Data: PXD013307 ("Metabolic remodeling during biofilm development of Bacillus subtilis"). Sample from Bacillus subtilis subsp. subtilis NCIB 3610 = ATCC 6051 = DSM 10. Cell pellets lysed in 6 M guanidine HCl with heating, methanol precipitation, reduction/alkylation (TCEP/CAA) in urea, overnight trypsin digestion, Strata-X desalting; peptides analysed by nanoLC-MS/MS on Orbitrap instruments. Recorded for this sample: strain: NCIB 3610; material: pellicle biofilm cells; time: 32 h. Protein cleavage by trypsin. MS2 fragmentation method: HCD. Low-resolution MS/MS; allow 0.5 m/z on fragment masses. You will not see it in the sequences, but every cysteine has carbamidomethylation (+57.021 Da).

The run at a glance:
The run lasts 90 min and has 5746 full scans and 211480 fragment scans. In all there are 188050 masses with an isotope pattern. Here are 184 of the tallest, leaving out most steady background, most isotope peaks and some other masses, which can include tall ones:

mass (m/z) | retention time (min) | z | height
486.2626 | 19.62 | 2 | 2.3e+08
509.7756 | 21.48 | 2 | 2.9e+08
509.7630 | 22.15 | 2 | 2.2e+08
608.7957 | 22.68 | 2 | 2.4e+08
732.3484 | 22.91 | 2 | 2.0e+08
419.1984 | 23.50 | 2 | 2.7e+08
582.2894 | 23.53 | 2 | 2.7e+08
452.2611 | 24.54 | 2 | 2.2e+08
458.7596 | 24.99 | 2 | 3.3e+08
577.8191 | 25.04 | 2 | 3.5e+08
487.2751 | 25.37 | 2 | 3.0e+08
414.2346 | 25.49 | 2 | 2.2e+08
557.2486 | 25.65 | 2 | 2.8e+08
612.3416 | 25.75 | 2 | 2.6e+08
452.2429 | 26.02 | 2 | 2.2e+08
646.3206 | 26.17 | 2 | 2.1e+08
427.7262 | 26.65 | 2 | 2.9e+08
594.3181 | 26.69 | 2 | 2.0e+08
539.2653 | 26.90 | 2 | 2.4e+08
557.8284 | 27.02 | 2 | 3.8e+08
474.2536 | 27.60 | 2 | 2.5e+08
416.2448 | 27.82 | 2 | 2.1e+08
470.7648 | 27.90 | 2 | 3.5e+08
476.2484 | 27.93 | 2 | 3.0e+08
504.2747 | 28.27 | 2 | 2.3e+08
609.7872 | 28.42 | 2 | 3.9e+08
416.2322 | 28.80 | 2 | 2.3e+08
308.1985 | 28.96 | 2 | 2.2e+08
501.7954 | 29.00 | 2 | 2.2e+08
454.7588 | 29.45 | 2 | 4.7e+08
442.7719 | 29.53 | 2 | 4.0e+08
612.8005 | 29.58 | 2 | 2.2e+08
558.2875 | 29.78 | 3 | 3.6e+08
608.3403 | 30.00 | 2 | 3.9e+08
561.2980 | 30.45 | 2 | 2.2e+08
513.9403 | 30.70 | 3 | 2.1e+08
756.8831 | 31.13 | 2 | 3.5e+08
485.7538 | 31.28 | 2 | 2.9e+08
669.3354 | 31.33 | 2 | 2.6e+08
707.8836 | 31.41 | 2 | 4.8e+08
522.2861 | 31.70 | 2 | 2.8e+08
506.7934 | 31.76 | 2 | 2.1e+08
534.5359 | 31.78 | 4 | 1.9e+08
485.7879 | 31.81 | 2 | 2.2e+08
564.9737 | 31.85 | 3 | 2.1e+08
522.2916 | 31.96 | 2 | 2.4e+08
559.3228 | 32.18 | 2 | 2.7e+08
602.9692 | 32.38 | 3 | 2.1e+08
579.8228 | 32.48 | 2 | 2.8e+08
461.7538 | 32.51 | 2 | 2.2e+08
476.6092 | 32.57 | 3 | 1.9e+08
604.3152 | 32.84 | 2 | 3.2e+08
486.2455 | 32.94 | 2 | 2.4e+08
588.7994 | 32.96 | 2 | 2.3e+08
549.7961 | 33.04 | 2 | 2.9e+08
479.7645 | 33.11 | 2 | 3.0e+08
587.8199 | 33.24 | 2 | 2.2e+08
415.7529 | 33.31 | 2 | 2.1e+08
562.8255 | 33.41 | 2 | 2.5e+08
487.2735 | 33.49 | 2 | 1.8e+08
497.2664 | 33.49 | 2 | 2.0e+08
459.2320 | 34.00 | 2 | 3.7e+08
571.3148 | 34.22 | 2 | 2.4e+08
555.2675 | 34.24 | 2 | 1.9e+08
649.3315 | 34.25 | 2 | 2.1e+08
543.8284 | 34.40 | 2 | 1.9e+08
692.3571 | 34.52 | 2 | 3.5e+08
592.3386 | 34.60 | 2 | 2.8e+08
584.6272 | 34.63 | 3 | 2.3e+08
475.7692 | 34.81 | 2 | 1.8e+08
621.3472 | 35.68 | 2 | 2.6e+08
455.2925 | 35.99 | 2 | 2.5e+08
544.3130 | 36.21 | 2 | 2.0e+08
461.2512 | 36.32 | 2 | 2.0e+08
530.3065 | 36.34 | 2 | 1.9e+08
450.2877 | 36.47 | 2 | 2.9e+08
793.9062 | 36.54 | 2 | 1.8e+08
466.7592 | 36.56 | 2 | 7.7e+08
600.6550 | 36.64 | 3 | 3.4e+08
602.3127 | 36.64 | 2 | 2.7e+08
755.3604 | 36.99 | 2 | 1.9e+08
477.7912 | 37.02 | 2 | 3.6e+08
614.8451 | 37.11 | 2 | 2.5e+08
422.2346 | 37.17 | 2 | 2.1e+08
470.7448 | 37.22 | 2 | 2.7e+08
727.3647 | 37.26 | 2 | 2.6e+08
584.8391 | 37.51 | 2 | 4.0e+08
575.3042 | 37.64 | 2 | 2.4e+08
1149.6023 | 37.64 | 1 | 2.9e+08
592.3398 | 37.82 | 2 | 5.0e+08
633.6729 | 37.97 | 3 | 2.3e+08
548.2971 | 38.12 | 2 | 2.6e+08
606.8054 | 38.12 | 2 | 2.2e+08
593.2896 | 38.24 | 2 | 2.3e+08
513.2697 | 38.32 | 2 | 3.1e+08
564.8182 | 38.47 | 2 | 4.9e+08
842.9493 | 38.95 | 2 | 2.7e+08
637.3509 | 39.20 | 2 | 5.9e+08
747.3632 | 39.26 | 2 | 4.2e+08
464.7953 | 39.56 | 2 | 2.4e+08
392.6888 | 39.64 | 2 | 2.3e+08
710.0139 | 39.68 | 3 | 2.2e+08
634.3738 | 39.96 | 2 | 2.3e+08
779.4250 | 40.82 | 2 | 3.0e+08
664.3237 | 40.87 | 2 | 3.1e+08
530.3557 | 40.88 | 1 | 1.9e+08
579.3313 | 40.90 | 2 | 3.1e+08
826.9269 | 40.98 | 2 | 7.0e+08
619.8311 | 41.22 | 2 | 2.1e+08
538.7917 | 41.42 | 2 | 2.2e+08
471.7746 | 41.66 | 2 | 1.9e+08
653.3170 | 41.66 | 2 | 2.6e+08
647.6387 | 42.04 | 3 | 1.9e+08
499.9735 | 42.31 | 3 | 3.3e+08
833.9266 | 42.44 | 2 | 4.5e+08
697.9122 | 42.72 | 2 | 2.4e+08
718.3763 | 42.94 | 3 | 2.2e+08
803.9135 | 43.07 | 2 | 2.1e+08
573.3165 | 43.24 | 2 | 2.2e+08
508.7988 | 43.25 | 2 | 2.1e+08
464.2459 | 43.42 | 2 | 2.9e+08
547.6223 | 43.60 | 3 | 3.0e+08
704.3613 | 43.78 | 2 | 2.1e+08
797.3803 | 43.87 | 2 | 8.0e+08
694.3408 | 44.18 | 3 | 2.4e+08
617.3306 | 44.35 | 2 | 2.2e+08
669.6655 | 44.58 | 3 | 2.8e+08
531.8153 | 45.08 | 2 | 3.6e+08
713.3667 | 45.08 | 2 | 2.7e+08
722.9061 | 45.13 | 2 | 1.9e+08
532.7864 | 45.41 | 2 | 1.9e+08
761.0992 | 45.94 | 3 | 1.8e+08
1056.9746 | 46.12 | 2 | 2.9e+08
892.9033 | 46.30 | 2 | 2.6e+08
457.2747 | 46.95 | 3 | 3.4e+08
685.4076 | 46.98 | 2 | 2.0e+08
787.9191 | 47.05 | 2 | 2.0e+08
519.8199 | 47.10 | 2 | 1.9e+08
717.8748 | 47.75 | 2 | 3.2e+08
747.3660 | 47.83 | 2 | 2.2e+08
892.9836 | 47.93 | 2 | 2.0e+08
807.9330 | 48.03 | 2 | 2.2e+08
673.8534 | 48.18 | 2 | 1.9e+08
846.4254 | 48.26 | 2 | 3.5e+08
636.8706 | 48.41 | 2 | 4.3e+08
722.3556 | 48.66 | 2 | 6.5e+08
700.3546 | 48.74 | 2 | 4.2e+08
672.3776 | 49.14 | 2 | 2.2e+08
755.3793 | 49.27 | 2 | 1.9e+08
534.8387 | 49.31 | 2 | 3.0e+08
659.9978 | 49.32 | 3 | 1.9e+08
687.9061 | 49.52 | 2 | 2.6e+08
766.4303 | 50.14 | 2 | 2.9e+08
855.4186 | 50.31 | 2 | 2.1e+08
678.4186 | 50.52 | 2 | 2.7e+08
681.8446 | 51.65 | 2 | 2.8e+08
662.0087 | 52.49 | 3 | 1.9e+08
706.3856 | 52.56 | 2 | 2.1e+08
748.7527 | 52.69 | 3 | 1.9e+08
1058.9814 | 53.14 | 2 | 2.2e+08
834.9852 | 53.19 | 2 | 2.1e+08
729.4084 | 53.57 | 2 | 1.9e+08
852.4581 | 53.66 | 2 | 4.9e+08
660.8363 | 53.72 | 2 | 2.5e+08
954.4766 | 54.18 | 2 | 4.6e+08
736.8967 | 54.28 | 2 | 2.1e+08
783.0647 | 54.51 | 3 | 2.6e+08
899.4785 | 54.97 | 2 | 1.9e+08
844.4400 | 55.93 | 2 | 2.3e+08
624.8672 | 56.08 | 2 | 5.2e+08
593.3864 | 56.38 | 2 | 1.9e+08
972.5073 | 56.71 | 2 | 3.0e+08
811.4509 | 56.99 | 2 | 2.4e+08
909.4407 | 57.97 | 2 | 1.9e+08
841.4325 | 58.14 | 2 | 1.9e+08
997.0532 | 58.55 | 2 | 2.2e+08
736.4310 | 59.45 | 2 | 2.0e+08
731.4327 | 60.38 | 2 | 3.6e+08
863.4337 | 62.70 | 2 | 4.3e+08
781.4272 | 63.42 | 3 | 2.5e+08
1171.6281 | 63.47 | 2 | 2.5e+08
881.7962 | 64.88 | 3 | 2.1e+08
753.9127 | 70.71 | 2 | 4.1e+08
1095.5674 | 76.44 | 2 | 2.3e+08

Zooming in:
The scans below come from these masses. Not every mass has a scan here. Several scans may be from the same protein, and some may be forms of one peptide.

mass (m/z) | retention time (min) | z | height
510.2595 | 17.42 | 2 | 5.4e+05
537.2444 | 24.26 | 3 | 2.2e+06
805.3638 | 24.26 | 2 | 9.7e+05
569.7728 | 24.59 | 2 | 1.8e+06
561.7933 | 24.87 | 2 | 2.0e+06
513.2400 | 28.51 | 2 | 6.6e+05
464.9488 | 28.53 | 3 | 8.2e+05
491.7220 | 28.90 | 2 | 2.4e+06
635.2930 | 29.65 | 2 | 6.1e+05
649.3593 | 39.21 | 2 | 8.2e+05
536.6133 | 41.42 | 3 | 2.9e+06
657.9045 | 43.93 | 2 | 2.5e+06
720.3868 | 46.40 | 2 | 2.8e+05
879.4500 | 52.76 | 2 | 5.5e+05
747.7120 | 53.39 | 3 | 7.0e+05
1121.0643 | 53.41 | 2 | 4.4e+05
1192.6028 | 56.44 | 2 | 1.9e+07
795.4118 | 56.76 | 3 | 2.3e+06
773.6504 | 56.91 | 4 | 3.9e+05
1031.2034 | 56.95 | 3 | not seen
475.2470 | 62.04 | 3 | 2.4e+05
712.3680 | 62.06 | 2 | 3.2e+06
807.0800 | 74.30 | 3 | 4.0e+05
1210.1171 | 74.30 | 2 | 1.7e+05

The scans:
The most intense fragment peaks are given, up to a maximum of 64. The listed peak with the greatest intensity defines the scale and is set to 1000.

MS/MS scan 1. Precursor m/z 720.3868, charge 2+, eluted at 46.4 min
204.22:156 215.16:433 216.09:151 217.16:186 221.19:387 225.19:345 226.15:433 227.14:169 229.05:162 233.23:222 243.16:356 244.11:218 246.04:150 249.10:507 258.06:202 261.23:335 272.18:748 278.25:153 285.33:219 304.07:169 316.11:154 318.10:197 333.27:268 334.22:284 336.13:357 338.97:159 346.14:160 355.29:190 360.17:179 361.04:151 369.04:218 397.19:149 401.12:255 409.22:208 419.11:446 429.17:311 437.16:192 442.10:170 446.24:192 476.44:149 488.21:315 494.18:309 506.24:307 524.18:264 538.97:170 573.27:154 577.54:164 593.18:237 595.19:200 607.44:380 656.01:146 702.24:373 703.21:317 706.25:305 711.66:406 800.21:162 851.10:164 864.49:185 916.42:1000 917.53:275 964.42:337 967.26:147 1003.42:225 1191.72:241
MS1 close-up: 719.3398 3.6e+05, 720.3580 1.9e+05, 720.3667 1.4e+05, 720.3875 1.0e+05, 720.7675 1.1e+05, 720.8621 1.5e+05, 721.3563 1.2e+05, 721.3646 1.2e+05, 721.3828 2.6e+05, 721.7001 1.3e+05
Peptide call: (pyro)-QHSTSPIIFISAR
Est. probability: 0.99
Fragment annotation: 916.42 is y8; 249.10 is b2; 419.11 is b4-H2O; 711.66 is precursor-H2O^2; 221.19 is a2; 336.13 is b3; 506.24 is b5-H2O; 706.25 is y6; 917.53 is y8+i; 333.27 is y3; 524.18 is b5; 1191.72 is y11; 593.18 is y5; 1003.42 is y9; 409.22 is a4; 318.10 is b3-H2O; 437.16 is b4; 446.24 is y4; 229.05 is y2-NH3; 316.11 is y3-NH3; 246.04 is y2

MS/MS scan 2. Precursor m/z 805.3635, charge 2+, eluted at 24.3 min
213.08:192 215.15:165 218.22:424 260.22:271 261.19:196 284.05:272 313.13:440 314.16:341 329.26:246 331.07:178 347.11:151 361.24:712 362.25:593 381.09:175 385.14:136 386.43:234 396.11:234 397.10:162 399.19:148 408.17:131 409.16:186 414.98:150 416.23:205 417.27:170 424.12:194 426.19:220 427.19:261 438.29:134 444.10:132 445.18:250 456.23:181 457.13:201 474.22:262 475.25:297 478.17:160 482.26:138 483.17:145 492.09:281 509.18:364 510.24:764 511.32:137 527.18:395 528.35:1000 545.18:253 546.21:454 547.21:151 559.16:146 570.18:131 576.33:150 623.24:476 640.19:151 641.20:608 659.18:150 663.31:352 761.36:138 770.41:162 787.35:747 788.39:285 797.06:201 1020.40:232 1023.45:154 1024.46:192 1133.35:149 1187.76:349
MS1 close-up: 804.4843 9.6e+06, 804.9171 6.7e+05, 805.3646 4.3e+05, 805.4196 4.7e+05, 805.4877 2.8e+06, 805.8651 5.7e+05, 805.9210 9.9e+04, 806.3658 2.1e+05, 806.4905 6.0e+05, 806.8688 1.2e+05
Peptide call: GQTHYSSEEIMEAK
Est. probability: 0.90
Fragment annotation: 510.24 is b9^2; 218.22 is y2; 329.26 is y3-H2O; 396.11 is a4; 424.12 is b4; 478.17 is y4; 1023.45 is y9; 347.11 is y3; 559.16 is a5; 761.36 is b7; 570.18 is b5-NH3

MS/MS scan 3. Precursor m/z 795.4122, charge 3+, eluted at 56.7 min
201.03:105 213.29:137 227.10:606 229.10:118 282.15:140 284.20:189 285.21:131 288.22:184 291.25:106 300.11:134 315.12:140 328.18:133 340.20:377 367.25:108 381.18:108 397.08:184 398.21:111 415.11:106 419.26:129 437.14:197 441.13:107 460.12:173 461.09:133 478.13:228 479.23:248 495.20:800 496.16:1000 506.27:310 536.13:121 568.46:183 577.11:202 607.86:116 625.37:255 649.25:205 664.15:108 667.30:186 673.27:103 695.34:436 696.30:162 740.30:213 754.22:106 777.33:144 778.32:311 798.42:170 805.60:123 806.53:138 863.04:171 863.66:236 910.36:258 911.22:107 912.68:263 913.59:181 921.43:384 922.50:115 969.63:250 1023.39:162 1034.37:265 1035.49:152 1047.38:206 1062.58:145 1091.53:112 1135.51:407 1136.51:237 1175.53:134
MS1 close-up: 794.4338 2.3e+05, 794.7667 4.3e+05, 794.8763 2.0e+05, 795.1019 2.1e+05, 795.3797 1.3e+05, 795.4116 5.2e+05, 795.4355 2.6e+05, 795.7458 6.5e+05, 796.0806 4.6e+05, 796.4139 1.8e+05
Peptide call: RFDYLPEITPELLGYAGSAGSK
Est. probability: 0.99
Fragment annotation: 695.34 is b5; 1135.51 is b9; 921.43 is b7; 506.27 is y6; 910.36 is y10; 625.37 is y13^2; 1136.51 is b9+i; 740.30 is y8; 1047.38 is b19^2; 577.11 is y7 or y12^2; 568.46 is b9^2 or y12-NH3^2; 696.30 is b5+i; 419.26 is b3; 922.50 is b7+i; 911.22 is y10+i; 291.25 is y3

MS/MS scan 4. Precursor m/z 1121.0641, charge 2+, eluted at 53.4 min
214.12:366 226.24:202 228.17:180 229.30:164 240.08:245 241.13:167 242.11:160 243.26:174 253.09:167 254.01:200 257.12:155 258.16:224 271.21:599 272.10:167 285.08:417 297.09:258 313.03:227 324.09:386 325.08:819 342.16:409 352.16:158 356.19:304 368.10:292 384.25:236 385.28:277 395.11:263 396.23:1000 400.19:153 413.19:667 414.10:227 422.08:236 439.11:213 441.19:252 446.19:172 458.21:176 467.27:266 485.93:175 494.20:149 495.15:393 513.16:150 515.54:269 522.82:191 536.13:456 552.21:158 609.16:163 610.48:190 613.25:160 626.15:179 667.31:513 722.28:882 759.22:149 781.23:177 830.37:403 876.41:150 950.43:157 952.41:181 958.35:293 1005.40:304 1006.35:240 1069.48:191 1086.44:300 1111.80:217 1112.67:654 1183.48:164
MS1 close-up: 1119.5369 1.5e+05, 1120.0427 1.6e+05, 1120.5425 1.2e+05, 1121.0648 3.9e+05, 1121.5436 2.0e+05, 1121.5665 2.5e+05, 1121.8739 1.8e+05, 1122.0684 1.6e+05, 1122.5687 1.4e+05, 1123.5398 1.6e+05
Peptide call: QAAAAVGQTLLMQQYMNQFK
Est. probability: 0.99
Fragment annotation: 396.23 is b5-NH3; 722.28 is y11^2; 325.08 is b4-NH3; 413.19 is b5; 271.21 is b3; 667.31 is y5; 536.13 is y4; 342.16 is b4; 830.37 is y6; 495.15 is b6-NH3; 324.09 is b4-H2O; 1086.44 is y8; 958.35 is y7; 385.28 is a5; 395.11 is b5-H2O; 422.08 is y3; 414.10 is b5+i; 254.01 is b3-NH3; 1069.48 is y8-NH3; 253.09 is b3-H2O; 552.21 is b7-NH3; 950.43 is y16^2; 494.20 is b6-H2O

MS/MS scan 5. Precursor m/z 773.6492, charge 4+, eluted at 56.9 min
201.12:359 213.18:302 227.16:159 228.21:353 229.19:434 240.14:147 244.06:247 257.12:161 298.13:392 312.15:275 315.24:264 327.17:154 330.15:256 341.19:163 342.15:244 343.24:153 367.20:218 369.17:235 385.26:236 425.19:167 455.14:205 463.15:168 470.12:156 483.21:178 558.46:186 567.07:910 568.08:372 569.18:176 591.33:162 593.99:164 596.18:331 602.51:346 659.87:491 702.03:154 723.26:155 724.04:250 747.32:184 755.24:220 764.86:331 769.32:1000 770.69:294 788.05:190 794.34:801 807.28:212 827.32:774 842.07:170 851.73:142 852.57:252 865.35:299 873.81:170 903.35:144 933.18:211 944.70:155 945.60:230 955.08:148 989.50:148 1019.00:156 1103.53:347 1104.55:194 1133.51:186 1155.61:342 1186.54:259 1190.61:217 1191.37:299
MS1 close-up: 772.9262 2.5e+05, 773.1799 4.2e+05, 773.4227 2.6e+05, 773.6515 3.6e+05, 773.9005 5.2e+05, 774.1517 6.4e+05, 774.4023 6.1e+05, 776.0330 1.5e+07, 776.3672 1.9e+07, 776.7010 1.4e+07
Peptide call: QDAANLVASDAFWKEPEYAVLRDELLK
Est. probability: 0.90
Fragment annotation: 769.32 is precursor-H2O^4; 794.34 is y20^3; 827.32 is y21^3; 1103.53 is b20^2; 602.51 is b12^2; 770.69 is y19^3; 315.24 is b3; 1186.54 is b12-NH3; 244.06 is b2; 369.17 is b4-NH3; 1190.61 is y20^2; 788.05 is y13^2; 483.21 is b5-NH3; 227.16 is b2-NH3

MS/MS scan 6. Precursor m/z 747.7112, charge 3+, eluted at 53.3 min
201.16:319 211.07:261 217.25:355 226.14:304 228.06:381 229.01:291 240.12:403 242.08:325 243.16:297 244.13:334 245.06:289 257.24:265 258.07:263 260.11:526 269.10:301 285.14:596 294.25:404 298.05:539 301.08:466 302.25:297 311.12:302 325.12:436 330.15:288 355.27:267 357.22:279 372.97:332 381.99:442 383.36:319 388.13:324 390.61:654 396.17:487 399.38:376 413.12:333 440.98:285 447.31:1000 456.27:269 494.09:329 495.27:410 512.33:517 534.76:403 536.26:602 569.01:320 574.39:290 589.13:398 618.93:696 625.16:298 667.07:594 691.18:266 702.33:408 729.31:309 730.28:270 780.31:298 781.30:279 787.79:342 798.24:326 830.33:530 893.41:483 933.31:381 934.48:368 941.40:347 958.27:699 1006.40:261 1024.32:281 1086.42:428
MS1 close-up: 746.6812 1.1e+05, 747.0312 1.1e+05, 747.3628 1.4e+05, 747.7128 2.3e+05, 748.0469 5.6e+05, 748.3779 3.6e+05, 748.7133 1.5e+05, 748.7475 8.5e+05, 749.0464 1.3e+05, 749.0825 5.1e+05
Same neutral mass as scan 4, in a different charge state and at about the same time. The peaks in common include scan 4's b5, y4, y5, y6, y7 and y8.
Peptide call: QAAAAVGQTLLMQQYMNQFK
Est. probability: 0.99
Fragment annotation: 958.27 is y7; 536.26 is y4; 667.07 is y5; 830.33 is y6; 512.33 is b6; 1086.42 is y8; 294.25 is y2; 787.79 is b15^2; 413.12 is b5; 798.24 is b9; 780.31 is b9-H2O; 1024.32 is b11; 456.27 is b10^2

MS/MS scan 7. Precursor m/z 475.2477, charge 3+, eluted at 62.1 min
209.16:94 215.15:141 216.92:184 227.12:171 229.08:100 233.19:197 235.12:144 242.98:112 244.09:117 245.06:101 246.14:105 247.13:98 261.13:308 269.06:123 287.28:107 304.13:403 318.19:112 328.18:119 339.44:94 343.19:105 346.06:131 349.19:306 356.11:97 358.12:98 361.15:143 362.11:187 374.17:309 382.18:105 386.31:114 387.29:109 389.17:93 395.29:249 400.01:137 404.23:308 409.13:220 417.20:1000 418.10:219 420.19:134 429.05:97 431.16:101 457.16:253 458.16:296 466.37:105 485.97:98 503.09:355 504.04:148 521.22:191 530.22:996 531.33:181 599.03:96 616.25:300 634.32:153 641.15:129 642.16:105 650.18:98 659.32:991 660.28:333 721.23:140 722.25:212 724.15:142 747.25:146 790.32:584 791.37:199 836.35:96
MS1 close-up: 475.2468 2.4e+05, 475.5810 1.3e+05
Peptide call: NAYATIMELLER
Est. probability: 0.99
Fragment annotation: 417.20 is y3; 530.22 is y4; 659.32 is y5; 790.32 is y6; 304.13 is y2; 503.09 is y8^2 or b5-H2O; 660.28 is y5+i; 374.17 is b7-H2O^2; 349.19 is b3; 616.25 is b11-H2O^2 or b6-H2O; 418.10 is y3+i; 791.37 is y6+i; 521.22 is b5; 531.33 is y4+i; 634.32 is b6; 420.19 is b4

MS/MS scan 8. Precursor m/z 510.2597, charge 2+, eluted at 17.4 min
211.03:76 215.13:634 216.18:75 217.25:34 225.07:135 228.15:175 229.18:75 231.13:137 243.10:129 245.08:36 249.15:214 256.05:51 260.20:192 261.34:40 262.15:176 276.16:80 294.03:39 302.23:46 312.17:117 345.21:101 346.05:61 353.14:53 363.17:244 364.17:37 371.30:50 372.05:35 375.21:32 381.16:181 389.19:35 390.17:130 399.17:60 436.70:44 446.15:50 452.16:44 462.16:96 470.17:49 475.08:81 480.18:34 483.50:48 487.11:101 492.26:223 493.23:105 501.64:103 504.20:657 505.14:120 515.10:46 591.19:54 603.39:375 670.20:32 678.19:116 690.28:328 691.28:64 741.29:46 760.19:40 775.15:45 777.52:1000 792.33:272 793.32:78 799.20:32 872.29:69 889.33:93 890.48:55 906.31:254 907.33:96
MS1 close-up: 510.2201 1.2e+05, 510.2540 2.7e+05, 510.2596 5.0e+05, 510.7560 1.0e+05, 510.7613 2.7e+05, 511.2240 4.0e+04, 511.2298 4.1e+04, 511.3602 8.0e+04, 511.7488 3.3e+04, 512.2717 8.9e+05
Peptide call: ELSSVNNTR
Est. probability: 0.99
Fragment annotation: 777.52 is y7; 504.20 is y4; 215.13 is a2; 603.39 is y5; 690.28 is y6; 225.07 is b2-H2O; 390.17 is y3; 243.10 is b2; 505.14 is y4+i; 312.17 is b3-H2O; 276.16 is y2; 691.28 is y6+i; 399.17 is b4-H2O

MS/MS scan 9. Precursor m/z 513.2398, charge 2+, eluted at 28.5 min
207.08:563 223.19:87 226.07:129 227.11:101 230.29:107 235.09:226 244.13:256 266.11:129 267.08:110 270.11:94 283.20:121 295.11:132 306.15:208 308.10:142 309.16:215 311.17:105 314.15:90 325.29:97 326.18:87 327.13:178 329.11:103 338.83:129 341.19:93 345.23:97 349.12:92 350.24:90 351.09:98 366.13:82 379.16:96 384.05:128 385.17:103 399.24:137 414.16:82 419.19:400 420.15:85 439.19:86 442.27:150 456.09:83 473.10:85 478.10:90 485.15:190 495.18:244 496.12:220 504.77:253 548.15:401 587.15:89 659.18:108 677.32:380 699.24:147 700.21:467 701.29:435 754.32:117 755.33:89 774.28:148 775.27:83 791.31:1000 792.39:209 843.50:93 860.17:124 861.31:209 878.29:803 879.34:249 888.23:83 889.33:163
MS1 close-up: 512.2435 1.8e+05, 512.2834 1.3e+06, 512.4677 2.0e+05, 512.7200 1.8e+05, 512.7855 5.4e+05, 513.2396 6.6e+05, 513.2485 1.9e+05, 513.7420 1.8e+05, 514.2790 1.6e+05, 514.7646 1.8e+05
Peptide call: FSNEELMR
Est. probability: 0.99
Fragment annotation: 791.31 is y6; 878.29 is y7; 207.08 is a2; 548.15 is y4; 419.19 is y3; 677.32 is y5; 879.34 is y7+i; 235.09 is b2; 792.39 is y6+i; 861.31 is y7-NH3; 306.15 is y2; 774.28 is y6-NH3; 349.12 is b3; 478.10 is b4; 420.15 is y3+i; 775.27 is y6-NH3+i

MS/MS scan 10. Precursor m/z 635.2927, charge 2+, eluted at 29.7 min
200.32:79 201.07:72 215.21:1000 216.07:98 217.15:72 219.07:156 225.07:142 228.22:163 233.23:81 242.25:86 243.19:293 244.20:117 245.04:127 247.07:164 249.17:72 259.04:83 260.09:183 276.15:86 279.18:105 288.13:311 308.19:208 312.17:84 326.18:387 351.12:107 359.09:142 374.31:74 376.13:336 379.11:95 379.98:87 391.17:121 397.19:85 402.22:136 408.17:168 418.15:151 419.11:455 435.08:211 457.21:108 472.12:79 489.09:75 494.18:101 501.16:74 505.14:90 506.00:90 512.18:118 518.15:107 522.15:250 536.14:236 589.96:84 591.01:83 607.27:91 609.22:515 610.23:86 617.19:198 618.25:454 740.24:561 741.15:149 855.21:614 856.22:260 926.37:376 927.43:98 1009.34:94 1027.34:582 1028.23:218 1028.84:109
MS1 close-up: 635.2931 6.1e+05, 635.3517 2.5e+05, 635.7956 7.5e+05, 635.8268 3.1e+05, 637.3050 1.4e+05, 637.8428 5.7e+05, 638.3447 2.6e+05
Peptide call: EITADMSSPYR
Est. probability: 0.99
Fragment annotation: 215.21 is a2; 855.21 is y7; 1027.34 is y9; 740.24 is y6; 609.22 is y5; 326.18 is b3-H2O; 926.37 is y8; 856.22 is y7+i; 522.15 is y4; 1028.23 is y9+i; 435.08 is y3; 418.15 is y3-NH3; 741.15 is y6+i; 225.07 is b2-H2O; 512.18 is b5-H2O; 927.43 is y8+i; 1009.34 is y9-H2O; 505.14 is y4-NH3 or y9-H2O^2; 610.23 is y5+i; 397.19 is b4-H2O

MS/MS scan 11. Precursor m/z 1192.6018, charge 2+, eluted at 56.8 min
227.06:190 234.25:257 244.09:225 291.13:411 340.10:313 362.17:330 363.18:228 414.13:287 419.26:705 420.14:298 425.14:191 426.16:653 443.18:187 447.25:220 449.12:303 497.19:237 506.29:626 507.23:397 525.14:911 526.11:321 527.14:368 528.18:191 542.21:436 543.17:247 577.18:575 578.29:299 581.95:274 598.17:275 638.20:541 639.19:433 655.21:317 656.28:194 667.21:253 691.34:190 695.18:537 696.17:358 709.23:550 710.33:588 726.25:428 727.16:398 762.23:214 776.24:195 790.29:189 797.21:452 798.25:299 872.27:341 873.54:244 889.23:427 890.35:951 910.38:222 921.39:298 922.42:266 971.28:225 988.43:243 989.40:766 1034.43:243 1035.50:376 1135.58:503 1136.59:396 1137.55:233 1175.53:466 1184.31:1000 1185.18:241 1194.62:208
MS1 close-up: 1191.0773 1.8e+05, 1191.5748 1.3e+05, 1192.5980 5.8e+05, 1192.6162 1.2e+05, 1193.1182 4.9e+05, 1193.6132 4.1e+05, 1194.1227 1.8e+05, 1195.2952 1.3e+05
The same neutral mass as scan 3, at another charge and at about the same time. Recurring here: scan 3's b3, b5, b7, b9, y3, y6 and y10.
Peptide call: RFDYLPEITPELLGYAGSAGSK
Est. probability: 0.90
Fragment annotation: 419.26 is b3; 506.29 is y6; 577.18 is y7; 695.18 is b5; 1135.58 is b9; 797.21 is y9; 291.13 is y3; 1136.59 is b9+i; 362.17 is y4; 449.12 is y5; 798.25 is y9+i; 921.39 is b7; 234.25 is y2; 1034.43 is b8; 910.38 is y10

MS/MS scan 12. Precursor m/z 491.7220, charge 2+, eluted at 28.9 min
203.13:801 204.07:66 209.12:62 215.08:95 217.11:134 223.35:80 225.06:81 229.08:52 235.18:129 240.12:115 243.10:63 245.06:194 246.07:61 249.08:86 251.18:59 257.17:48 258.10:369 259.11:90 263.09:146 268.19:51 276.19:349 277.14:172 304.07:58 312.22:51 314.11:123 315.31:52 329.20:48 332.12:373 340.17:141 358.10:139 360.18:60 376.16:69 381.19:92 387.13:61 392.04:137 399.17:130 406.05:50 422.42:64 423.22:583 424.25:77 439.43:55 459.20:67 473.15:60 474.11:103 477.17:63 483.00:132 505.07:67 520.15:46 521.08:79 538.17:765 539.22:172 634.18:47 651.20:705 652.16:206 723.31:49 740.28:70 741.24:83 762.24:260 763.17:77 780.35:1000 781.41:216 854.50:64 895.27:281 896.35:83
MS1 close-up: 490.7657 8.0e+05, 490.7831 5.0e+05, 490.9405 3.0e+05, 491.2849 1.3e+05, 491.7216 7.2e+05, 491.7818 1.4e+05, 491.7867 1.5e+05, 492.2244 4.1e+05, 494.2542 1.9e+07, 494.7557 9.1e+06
Peptide call: SDELDFEK
Est. probability: 0.99
Fragment annotation: 780.35 is y6; 203.13 is b2; 538.17 is y4; 651.20 is y5; 423.22 is y3; 332.12 is b3; 258.10 is y2-H2O; 276.19 is y2; 895.27 is y7; 781.41 is y6+i; 652.16 is y5+i; 539.22 is y4+i; 483.00 is precursor-H2O^2; 314.11 is b3-H2O; 896.35 is y7+i; 424.25 is y3+i; 304.07 is a3; 520.15 is y4-H2O

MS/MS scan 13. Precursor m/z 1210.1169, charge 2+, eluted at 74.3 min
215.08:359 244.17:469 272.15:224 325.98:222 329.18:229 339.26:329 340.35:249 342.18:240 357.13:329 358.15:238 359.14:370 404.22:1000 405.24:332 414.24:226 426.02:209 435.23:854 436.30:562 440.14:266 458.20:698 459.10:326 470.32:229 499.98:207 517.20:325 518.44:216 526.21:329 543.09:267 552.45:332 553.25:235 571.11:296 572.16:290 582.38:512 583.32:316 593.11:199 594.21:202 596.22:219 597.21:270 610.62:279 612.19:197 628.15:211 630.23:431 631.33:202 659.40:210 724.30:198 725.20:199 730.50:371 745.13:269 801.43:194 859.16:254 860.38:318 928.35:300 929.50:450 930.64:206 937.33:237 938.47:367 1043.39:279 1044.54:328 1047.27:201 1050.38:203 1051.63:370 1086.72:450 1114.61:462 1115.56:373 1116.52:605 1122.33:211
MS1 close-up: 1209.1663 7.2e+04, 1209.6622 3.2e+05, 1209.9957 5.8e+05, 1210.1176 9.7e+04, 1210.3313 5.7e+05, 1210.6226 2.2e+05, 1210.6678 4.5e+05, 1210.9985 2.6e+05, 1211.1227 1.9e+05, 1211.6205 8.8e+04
Peptide call: TLNELGIYDISDLLNYFPYR
Est. probability: 0.90
Fragment annotation: 435.23 is y3; 458.20 is b4; 582.38 is y4; 1114.61 is b10-H2O; 1115.56 is b10-H2O+i; 215.08 is b2; 571.11 is b5; 745.13 is y5; 440.14 is b4-H2O; 859.16 is y6; 329.18 is b3; 628.15 is b6; 724.30 is b7-NH3

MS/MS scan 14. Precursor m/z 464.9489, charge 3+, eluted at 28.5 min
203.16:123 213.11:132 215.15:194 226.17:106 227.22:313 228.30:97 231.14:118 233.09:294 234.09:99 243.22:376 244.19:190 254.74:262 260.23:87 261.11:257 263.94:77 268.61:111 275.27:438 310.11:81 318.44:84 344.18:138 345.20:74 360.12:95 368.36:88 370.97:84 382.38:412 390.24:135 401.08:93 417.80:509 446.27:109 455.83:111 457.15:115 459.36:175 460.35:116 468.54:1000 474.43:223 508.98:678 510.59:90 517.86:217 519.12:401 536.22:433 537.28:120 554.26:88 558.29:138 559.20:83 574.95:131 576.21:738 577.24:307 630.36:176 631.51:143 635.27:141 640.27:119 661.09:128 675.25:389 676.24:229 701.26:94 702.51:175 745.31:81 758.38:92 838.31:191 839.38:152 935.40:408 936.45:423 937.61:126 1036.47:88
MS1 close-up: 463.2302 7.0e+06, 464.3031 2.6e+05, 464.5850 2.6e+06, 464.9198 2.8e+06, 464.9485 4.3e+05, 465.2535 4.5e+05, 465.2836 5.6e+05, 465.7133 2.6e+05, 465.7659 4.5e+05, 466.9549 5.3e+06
Peptide call: IREHVQAISVLK
Est. probability: 0.99
Fragment annotation: 508.98 is b9-H2O^2; 417.80 is b7^2; 536.22 is b4; 382.38 is b6^2; 474.43 is b8^2; 517.86 is b9^2; 630.36 is y6; 635.27 is b5; 537.28 is b4+i; 640.27 is y11^2; 268.61 is b4^2; 446.27 is y4; 758.38 is y7; 260.23 is y2; 318.44 is b5^2

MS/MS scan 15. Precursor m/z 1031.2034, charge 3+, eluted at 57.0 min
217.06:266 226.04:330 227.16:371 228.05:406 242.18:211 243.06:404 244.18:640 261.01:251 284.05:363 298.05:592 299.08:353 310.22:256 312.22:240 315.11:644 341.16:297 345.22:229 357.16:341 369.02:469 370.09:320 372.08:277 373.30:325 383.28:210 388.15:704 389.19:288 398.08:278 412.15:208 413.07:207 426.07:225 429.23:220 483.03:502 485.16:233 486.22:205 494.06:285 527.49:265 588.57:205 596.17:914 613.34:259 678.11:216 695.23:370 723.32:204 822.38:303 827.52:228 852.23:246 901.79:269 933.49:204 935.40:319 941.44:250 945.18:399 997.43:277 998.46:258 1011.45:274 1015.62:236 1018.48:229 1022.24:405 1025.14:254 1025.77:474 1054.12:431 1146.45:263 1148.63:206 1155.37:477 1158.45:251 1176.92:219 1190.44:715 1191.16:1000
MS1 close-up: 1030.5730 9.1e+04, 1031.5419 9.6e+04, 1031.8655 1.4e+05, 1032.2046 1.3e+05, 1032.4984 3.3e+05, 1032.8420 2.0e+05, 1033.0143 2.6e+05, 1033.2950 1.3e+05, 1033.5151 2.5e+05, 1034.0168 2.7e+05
The same neutral mass as scan 5, in a different charge state and at about the same time. Shared peaks include scan 5's b2, b3 and y20^2.
Peptide call: QDAANLVASDAFWKEPEYAVLRDELLK
Est. probability: 0.90
Fragment annotation: 1190.44 is y20^2; 315.11 is b3; 244.18 is b2; 1155.37 is y19^2; 1054.12 is y17^2 or b19^2; 945.18 is y15^2; 695.23 is b13^2; 373.30 is y3; 613.34 is b6; 852.23 is y14^2; 1018.48 is b18^2 or y16^2; 242.18 is y2-H2O

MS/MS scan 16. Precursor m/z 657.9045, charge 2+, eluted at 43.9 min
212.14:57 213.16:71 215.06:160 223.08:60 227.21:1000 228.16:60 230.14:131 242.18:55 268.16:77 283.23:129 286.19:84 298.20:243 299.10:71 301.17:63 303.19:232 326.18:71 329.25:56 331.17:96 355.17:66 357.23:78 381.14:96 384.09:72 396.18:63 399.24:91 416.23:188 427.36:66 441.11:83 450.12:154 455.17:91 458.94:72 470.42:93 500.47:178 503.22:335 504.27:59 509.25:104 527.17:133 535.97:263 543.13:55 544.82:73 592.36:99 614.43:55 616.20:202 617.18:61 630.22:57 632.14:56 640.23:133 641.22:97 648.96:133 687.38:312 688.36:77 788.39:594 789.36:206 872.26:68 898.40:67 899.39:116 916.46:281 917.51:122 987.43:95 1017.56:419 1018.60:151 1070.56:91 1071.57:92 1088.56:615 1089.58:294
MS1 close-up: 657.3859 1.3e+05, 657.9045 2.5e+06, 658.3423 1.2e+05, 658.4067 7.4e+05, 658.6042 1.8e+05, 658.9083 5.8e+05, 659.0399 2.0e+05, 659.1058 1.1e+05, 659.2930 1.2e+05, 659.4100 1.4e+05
Peptide call: LLATQTALSLGVK
Est. probability: 0.99
Fragment annotation: 227.21 is b2; 1088.56 is y11; 788.39 is y8; 1017.56 is y10; 503.22 is y5; 687.38 is y7; 1089.58 is y11+i; 916.46 is y9; 298.20 is b3; 303.19 is y3; 789.36 is y8+i; 616.20 is y6; 416.23 is y4; 1018.60 is y10+i; 527.17 is b5; 648.96 is precursor-H2O^2; 917.51 is y9+i; 899.39 is b9; 509.25 is b5-H2O; 381.14 is b4-H2O; 1071.57 is y11-NH3; 399.24 is b4; 1070.56 is y11-H2O; 286.19 is y3-NH3; 688.36 is y7+i; 544.82 is y11^2; 458.94 is y9^2; 898.40 is y9-H2O; 617.18 is y6+i; 504.27 is y5+i

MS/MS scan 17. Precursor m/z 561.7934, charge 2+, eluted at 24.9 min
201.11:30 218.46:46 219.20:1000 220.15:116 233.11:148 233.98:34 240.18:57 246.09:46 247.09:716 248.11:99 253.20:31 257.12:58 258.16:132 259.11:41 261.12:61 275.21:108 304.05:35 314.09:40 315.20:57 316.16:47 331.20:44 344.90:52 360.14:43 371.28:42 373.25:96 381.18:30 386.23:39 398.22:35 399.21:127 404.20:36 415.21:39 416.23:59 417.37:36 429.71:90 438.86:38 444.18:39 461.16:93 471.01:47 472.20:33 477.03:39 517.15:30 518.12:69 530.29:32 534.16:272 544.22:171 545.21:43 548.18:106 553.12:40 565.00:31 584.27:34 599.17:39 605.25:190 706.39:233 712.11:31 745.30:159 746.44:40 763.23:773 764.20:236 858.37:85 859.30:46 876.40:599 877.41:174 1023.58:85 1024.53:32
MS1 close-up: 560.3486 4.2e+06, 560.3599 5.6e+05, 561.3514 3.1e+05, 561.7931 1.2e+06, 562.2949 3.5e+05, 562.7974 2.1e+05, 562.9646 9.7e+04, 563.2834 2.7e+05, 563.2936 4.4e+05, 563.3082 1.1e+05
Peptide call: VFIGTGSGEQK
Est. probability: 0.99
Fragment annotation: 219.20 is a2; 763.23 is y8; 247.09 is b2; 876.40 is y9; 764.20 is y8+i; 706.39 is y7; 605.25 is y6; 877.41 is y9+i; 745.30 is y8-H2O; 258.16 is y2-NH3; 399.21 is b4-H2O; 275.21 is y2; 548.18 is y5; 373.25 is y8-H2O^2; 461.16 is y4; 429.71 is y9-H2O^2; 858.37 is y9-H2O; 1023.58 is y10; 518.12 is b5; 257.12 is y2-H2O; 360.14 is b3; 746.44 is y8-H2O+i; 444.18 is y4-NH3; 386.23 is y3-H2O; 404.20 is y3; 530.29 is y5-H2O; 1024.53 is y10+i

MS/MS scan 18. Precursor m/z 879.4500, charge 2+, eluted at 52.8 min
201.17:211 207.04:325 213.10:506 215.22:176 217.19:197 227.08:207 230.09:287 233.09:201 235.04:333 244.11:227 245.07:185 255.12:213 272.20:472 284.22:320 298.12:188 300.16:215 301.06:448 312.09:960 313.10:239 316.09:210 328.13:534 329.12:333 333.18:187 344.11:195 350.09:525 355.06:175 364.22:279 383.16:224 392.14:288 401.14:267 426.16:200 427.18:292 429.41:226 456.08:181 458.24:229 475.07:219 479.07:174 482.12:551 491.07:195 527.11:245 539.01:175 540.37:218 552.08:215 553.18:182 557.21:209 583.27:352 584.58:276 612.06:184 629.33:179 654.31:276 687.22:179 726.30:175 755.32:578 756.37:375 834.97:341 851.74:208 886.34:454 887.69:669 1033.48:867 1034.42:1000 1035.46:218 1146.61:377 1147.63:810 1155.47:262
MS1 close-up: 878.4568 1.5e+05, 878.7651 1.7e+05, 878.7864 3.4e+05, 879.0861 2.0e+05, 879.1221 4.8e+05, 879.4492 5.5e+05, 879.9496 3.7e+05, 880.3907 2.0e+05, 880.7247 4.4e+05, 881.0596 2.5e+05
Peptide call: GQDPDVLFMTATPIPR
Est. probability: 0.99
Fragment annotation: 1033.48 is y9; 755.32 is y7; 482.12 is y4; 272.20 is y2; 886.34 is y8; 301.06 is b3; 1146.61 is y10; 583.27 is y5; 654.31 is y6; 255.12 is y2-NH3; 612.06 is b6

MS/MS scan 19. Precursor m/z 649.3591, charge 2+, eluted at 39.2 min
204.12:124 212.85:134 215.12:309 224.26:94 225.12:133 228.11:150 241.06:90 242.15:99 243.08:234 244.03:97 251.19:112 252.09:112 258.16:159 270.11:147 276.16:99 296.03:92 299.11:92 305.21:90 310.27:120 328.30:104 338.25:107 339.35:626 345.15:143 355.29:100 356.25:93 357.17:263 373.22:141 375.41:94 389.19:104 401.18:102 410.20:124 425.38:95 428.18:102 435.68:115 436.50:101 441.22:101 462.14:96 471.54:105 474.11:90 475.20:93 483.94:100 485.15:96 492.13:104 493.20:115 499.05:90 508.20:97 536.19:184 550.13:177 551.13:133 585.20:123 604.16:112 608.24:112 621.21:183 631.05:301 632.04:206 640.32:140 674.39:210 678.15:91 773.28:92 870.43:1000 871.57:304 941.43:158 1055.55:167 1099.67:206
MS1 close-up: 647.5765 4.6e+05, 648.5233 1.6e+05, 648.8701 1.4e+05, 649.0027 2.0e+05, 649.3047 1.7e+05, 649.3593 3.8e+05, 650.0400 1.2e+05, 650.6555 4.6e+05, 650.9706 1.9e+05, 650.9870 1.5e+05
Peptide call: ELNAPVSIEAVR
Est. probability: 0.99
Fragment annotation: 870.43 is y8; 215.12 is a2; 871.57 is y8+i; 357.17 is b3; 243.08 is b2; 674.39 is y6; 1055.55 is y10; 941.43 is y9; 345.15 is y3; 640.32 is precursor-H2O^2; 225.12 is b2-H2O; 410.20 is b4-H2O; 435.68 is y8^2; 428.18 is b4; 508.20 is b5-NH3; 773.28 is y7; 474.11 is y4

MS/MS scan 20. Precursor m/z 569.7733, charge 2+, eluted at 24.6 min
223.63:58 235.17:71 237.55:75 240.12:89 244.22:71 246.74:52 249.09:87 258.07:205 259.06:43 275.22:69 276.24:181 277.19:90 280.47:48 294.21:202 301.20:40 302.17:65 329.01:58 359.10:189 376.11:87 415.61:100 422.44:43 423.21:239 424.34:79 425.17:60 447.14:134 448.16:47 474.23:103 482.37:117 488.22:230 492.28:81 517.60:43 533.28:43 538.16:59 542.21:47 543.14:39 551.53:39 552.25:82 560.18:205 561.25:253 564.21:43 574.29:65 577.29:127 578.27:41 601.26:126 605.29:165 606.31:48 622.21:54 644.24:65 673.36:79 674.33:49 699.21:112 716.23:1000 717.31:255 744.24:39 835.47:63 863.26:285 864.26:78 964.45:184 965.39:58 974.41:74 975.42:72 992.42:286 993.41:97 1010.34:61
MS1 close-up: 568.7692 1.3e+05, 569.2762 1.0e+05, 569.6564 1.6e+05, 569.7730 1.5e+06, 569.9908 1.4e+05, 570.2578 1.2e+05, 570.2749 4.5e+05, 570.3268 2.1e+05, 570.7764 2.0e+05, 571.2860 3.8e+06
Against scan 12, the neutral mass is about 156.10 Da heavier. The peaks in common include scan 12's y2, y3 and y4. Moved by the same mass: that scan's b2 to 359.10 (b3 here), b3 to 488.22 (b4 here).
Peptide call: RSDELDFEK
Est. probability: 0.99
Fragment annotation: 716.23 is b6; 992.42 is b8; 863.26 is b7; 717.31 is b6+i; 423.21 is y3; 488.22 is b4; 258.07 is y2-H2O; 359.10 is b3; 964.45 is y8-H2O or a8; 276.24 is y2; 601.26 is b5; 699.21 is b6-NH3; 993.41 is b8+i; 424.34 is y3+i; 864.26 is b7+i; 974.41 is b8-H2O; 244.22 is b2; 538.16 is y4

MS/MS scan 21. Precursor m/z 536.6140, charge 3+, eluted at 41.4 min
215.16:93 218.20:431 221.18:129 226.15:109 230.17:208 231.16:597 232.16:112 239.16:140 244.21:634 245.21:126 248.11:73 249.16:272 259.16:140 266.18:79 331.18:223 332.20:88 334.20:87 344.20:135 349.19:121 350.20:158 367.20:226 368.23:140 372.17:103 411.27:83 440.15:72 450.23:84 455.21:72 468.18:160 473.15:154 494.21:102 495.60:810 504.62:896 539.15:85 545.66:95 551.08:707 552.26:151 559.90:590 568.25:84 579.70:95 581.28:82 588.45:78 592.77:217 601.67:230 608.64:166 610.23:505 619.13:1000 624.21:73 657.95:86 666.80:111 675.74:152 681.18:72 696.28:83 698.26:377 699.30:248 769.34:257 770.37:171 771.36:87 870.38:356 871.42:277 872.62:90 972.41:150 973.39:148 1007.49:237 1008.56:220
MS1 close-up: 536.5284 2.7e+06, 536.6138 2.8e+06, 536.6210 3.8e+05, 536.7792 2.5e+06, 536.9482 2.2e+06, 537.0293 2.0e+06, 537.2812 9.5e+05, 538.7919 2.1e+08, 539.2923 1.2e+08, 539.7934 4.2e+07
Peptide call: QDLFDELKTGSNLK
Est. probability: 0.40
Fragment annotation: 619.13 is b5 or y6; 495.60 is y9^2 or b8^2; 244.21 is b2; 231.16 is y4^2; 226.15 is b2-H2O; 494.21 is y13^3; 545.66 is b9^2

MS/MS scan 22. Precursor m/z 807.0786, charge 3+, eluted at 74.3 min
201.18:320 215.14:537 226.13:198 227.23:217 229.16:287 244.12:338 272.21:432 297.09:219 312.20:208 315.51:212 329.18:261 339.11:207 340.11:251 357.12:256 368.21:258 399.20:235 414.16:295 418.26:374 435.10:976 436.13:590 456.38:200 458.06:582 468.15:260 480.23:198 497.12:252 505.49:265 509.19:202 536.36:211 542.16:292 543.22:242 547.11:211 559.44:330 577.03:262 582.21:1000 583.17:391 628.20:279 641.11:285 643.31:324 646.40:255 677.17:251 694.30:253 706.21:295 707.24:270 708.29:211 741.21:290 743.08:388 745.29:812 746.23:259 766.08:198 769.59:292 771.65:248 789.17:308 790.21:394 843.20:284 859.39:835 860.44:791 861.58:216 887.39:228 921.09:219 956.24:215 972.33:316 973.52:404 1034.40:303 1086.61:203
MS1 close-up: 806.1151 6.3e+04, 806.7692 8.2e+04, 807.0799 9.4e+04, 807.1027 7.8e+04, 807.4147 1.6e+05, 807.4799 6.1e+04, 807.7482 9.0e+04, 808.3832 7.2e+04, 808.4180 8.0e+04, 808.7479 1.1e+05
Same neutral mass as scan 13, in a different charge state and at about the same time. Shared peaks include that scan's b2, b3, b4, b6, y3, y4, y5 and y6.
Peptide call: TLNELGIYDISDLLNYFPYR
Est. probability: 0.99
Fragment annotation: 582.21 is y4; 435.10 is y3; 859.39 is y6; 745.29 is y5; 458.06 is b4; 215.14 is b2; 583.17 is y4+i; 972.33 is y7; 741.21 is b7; 628.20 is b6; 329.18 is b3; 746.23 is y5+i; 887.39 is b8-NH3 or y14-H2O^2

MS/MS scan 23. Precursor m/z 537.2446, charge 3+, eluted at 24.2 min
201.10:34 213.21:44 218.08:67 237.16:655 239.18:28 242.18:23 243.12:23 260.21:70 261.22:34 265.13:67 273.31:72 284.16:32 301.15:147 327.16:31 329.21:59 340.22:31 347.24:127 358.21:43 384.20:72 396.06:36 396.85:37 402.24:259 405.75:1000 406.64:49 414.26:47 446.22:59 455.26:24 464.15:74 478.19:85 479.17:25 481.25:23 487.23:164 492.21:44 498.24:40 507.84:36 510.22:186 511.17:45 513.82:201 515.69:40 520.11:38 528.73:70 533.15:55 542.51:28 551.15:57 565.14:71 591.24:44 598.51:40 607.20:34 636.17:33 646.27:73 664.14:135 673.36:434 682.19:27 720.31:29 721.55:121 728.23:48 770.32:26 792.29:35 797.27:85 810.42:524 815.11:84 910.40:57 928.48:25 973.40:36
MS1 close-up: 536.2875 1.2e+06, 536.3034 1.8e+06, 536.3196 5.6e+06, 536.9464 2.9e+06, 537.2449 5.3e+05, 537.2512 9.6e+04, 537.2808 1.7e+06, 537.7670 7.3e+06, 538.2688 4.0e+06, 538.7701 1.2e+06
The same neutral mass as scan 2, in a different charge state and at about the same time. Shared peaks include scan 2's b9^2, y2, y3 and y4.
Peptide call: GQTHYSSEEIMEAK
Est. probability: 0.90
Fragment annotation: 510.22 is b9^2; 347.24 is y3; 478.19 is y4; 218.08 is y2; 591.24 is y5; 720.31 is y6; 479.17 is y4+i

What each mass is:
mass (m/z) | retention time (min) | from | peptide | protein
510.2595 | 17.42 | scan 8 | ELSSVNNTR | proB
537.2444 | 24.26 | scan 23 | GQTHYSSEEIMEAK | proB
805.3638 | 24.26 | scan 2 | GQTHYSSEEIMEAK | proB
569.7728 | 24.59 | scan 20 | RSDELDFEK | proB
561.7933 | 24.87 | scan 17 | VFIGTGSGEQK | proB
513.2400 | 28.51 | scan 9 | FSNEELMR | recG
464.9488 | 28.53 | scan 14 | IREHVQAISVLK | proB
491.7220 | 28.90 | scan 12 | SDELDFEK | proB
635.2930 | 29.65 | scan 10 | EITADMSSPYR | recG
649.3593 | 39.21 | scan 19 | ELNAPVSIEAVR | yxdJ
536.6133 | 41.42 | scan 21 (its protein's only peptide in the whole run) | QDLFDELKTGSNLK (only a guess) | Transporter (A0A8I1WID9), if the peptide is right (rests on one peptide)
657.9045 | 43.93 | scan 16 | LLATQTALSLGVK | proB
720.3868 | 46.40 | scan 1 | (pyro)-QHSTSPIIFISAR | yxdJ
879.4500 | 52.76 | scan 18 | GQDPDVLFMTATPIPR | recG
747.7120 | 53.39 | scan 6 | QAAAAVGQTLLMQQYMNQFK | proB
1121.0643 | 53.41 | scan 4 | QAAAAVGQTLLMQQYMNQFK | proB
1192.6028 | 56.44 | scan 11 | RFDYLPEITPELLGYAGSAGSK | proB
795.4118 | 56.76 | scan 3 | RFDYLPEITPELLGYAGSAGSK | proB
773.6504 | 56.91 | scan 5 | QDAANLVASDAFWKEPEYAVLRDELLK | recG
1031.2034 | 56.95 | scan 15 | QDAANLVASDAFWKEPEYAVLRDELLK | recG
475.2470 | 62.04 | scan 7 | NAYATIMELLER | proB
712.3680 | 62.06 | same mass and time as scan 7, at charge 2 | NAYATIMELLER | proB
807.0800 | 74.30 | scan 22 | TLNELGIYDISDLLNYFPYR | recG
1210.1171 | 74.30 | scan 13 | TLNELGIYDISDLLNYFPYR | recG

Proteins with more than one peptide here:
- Scans 1 and 19: 2 peptides of Transcriptional regulatory protein YxdJ (yxdJ, P42421). These scans cover residues 69-81 and 208-219 of its 229 residues.
- Scans 2, 3, 4, 6, 7, 8, 11, 12, 14, 16, 17, 20 and 23: 10 peptides of Glutamate 5-kinase 1 (proB, P39820). These scans cover residues 27-38, 72-91, 115-126, 186-207, 217-240, 258-266, 326-339 and 342-350 of its 365 residues.
- Scans 5, 9, 10, 13, 15, 18 and 22: 5 peptides of ATP-dependent DNA helicase RecG (recG, O34942). These scans cover residues 22-41, 241-248, 267-277, 402-417 and 646-672 of its 682 residues.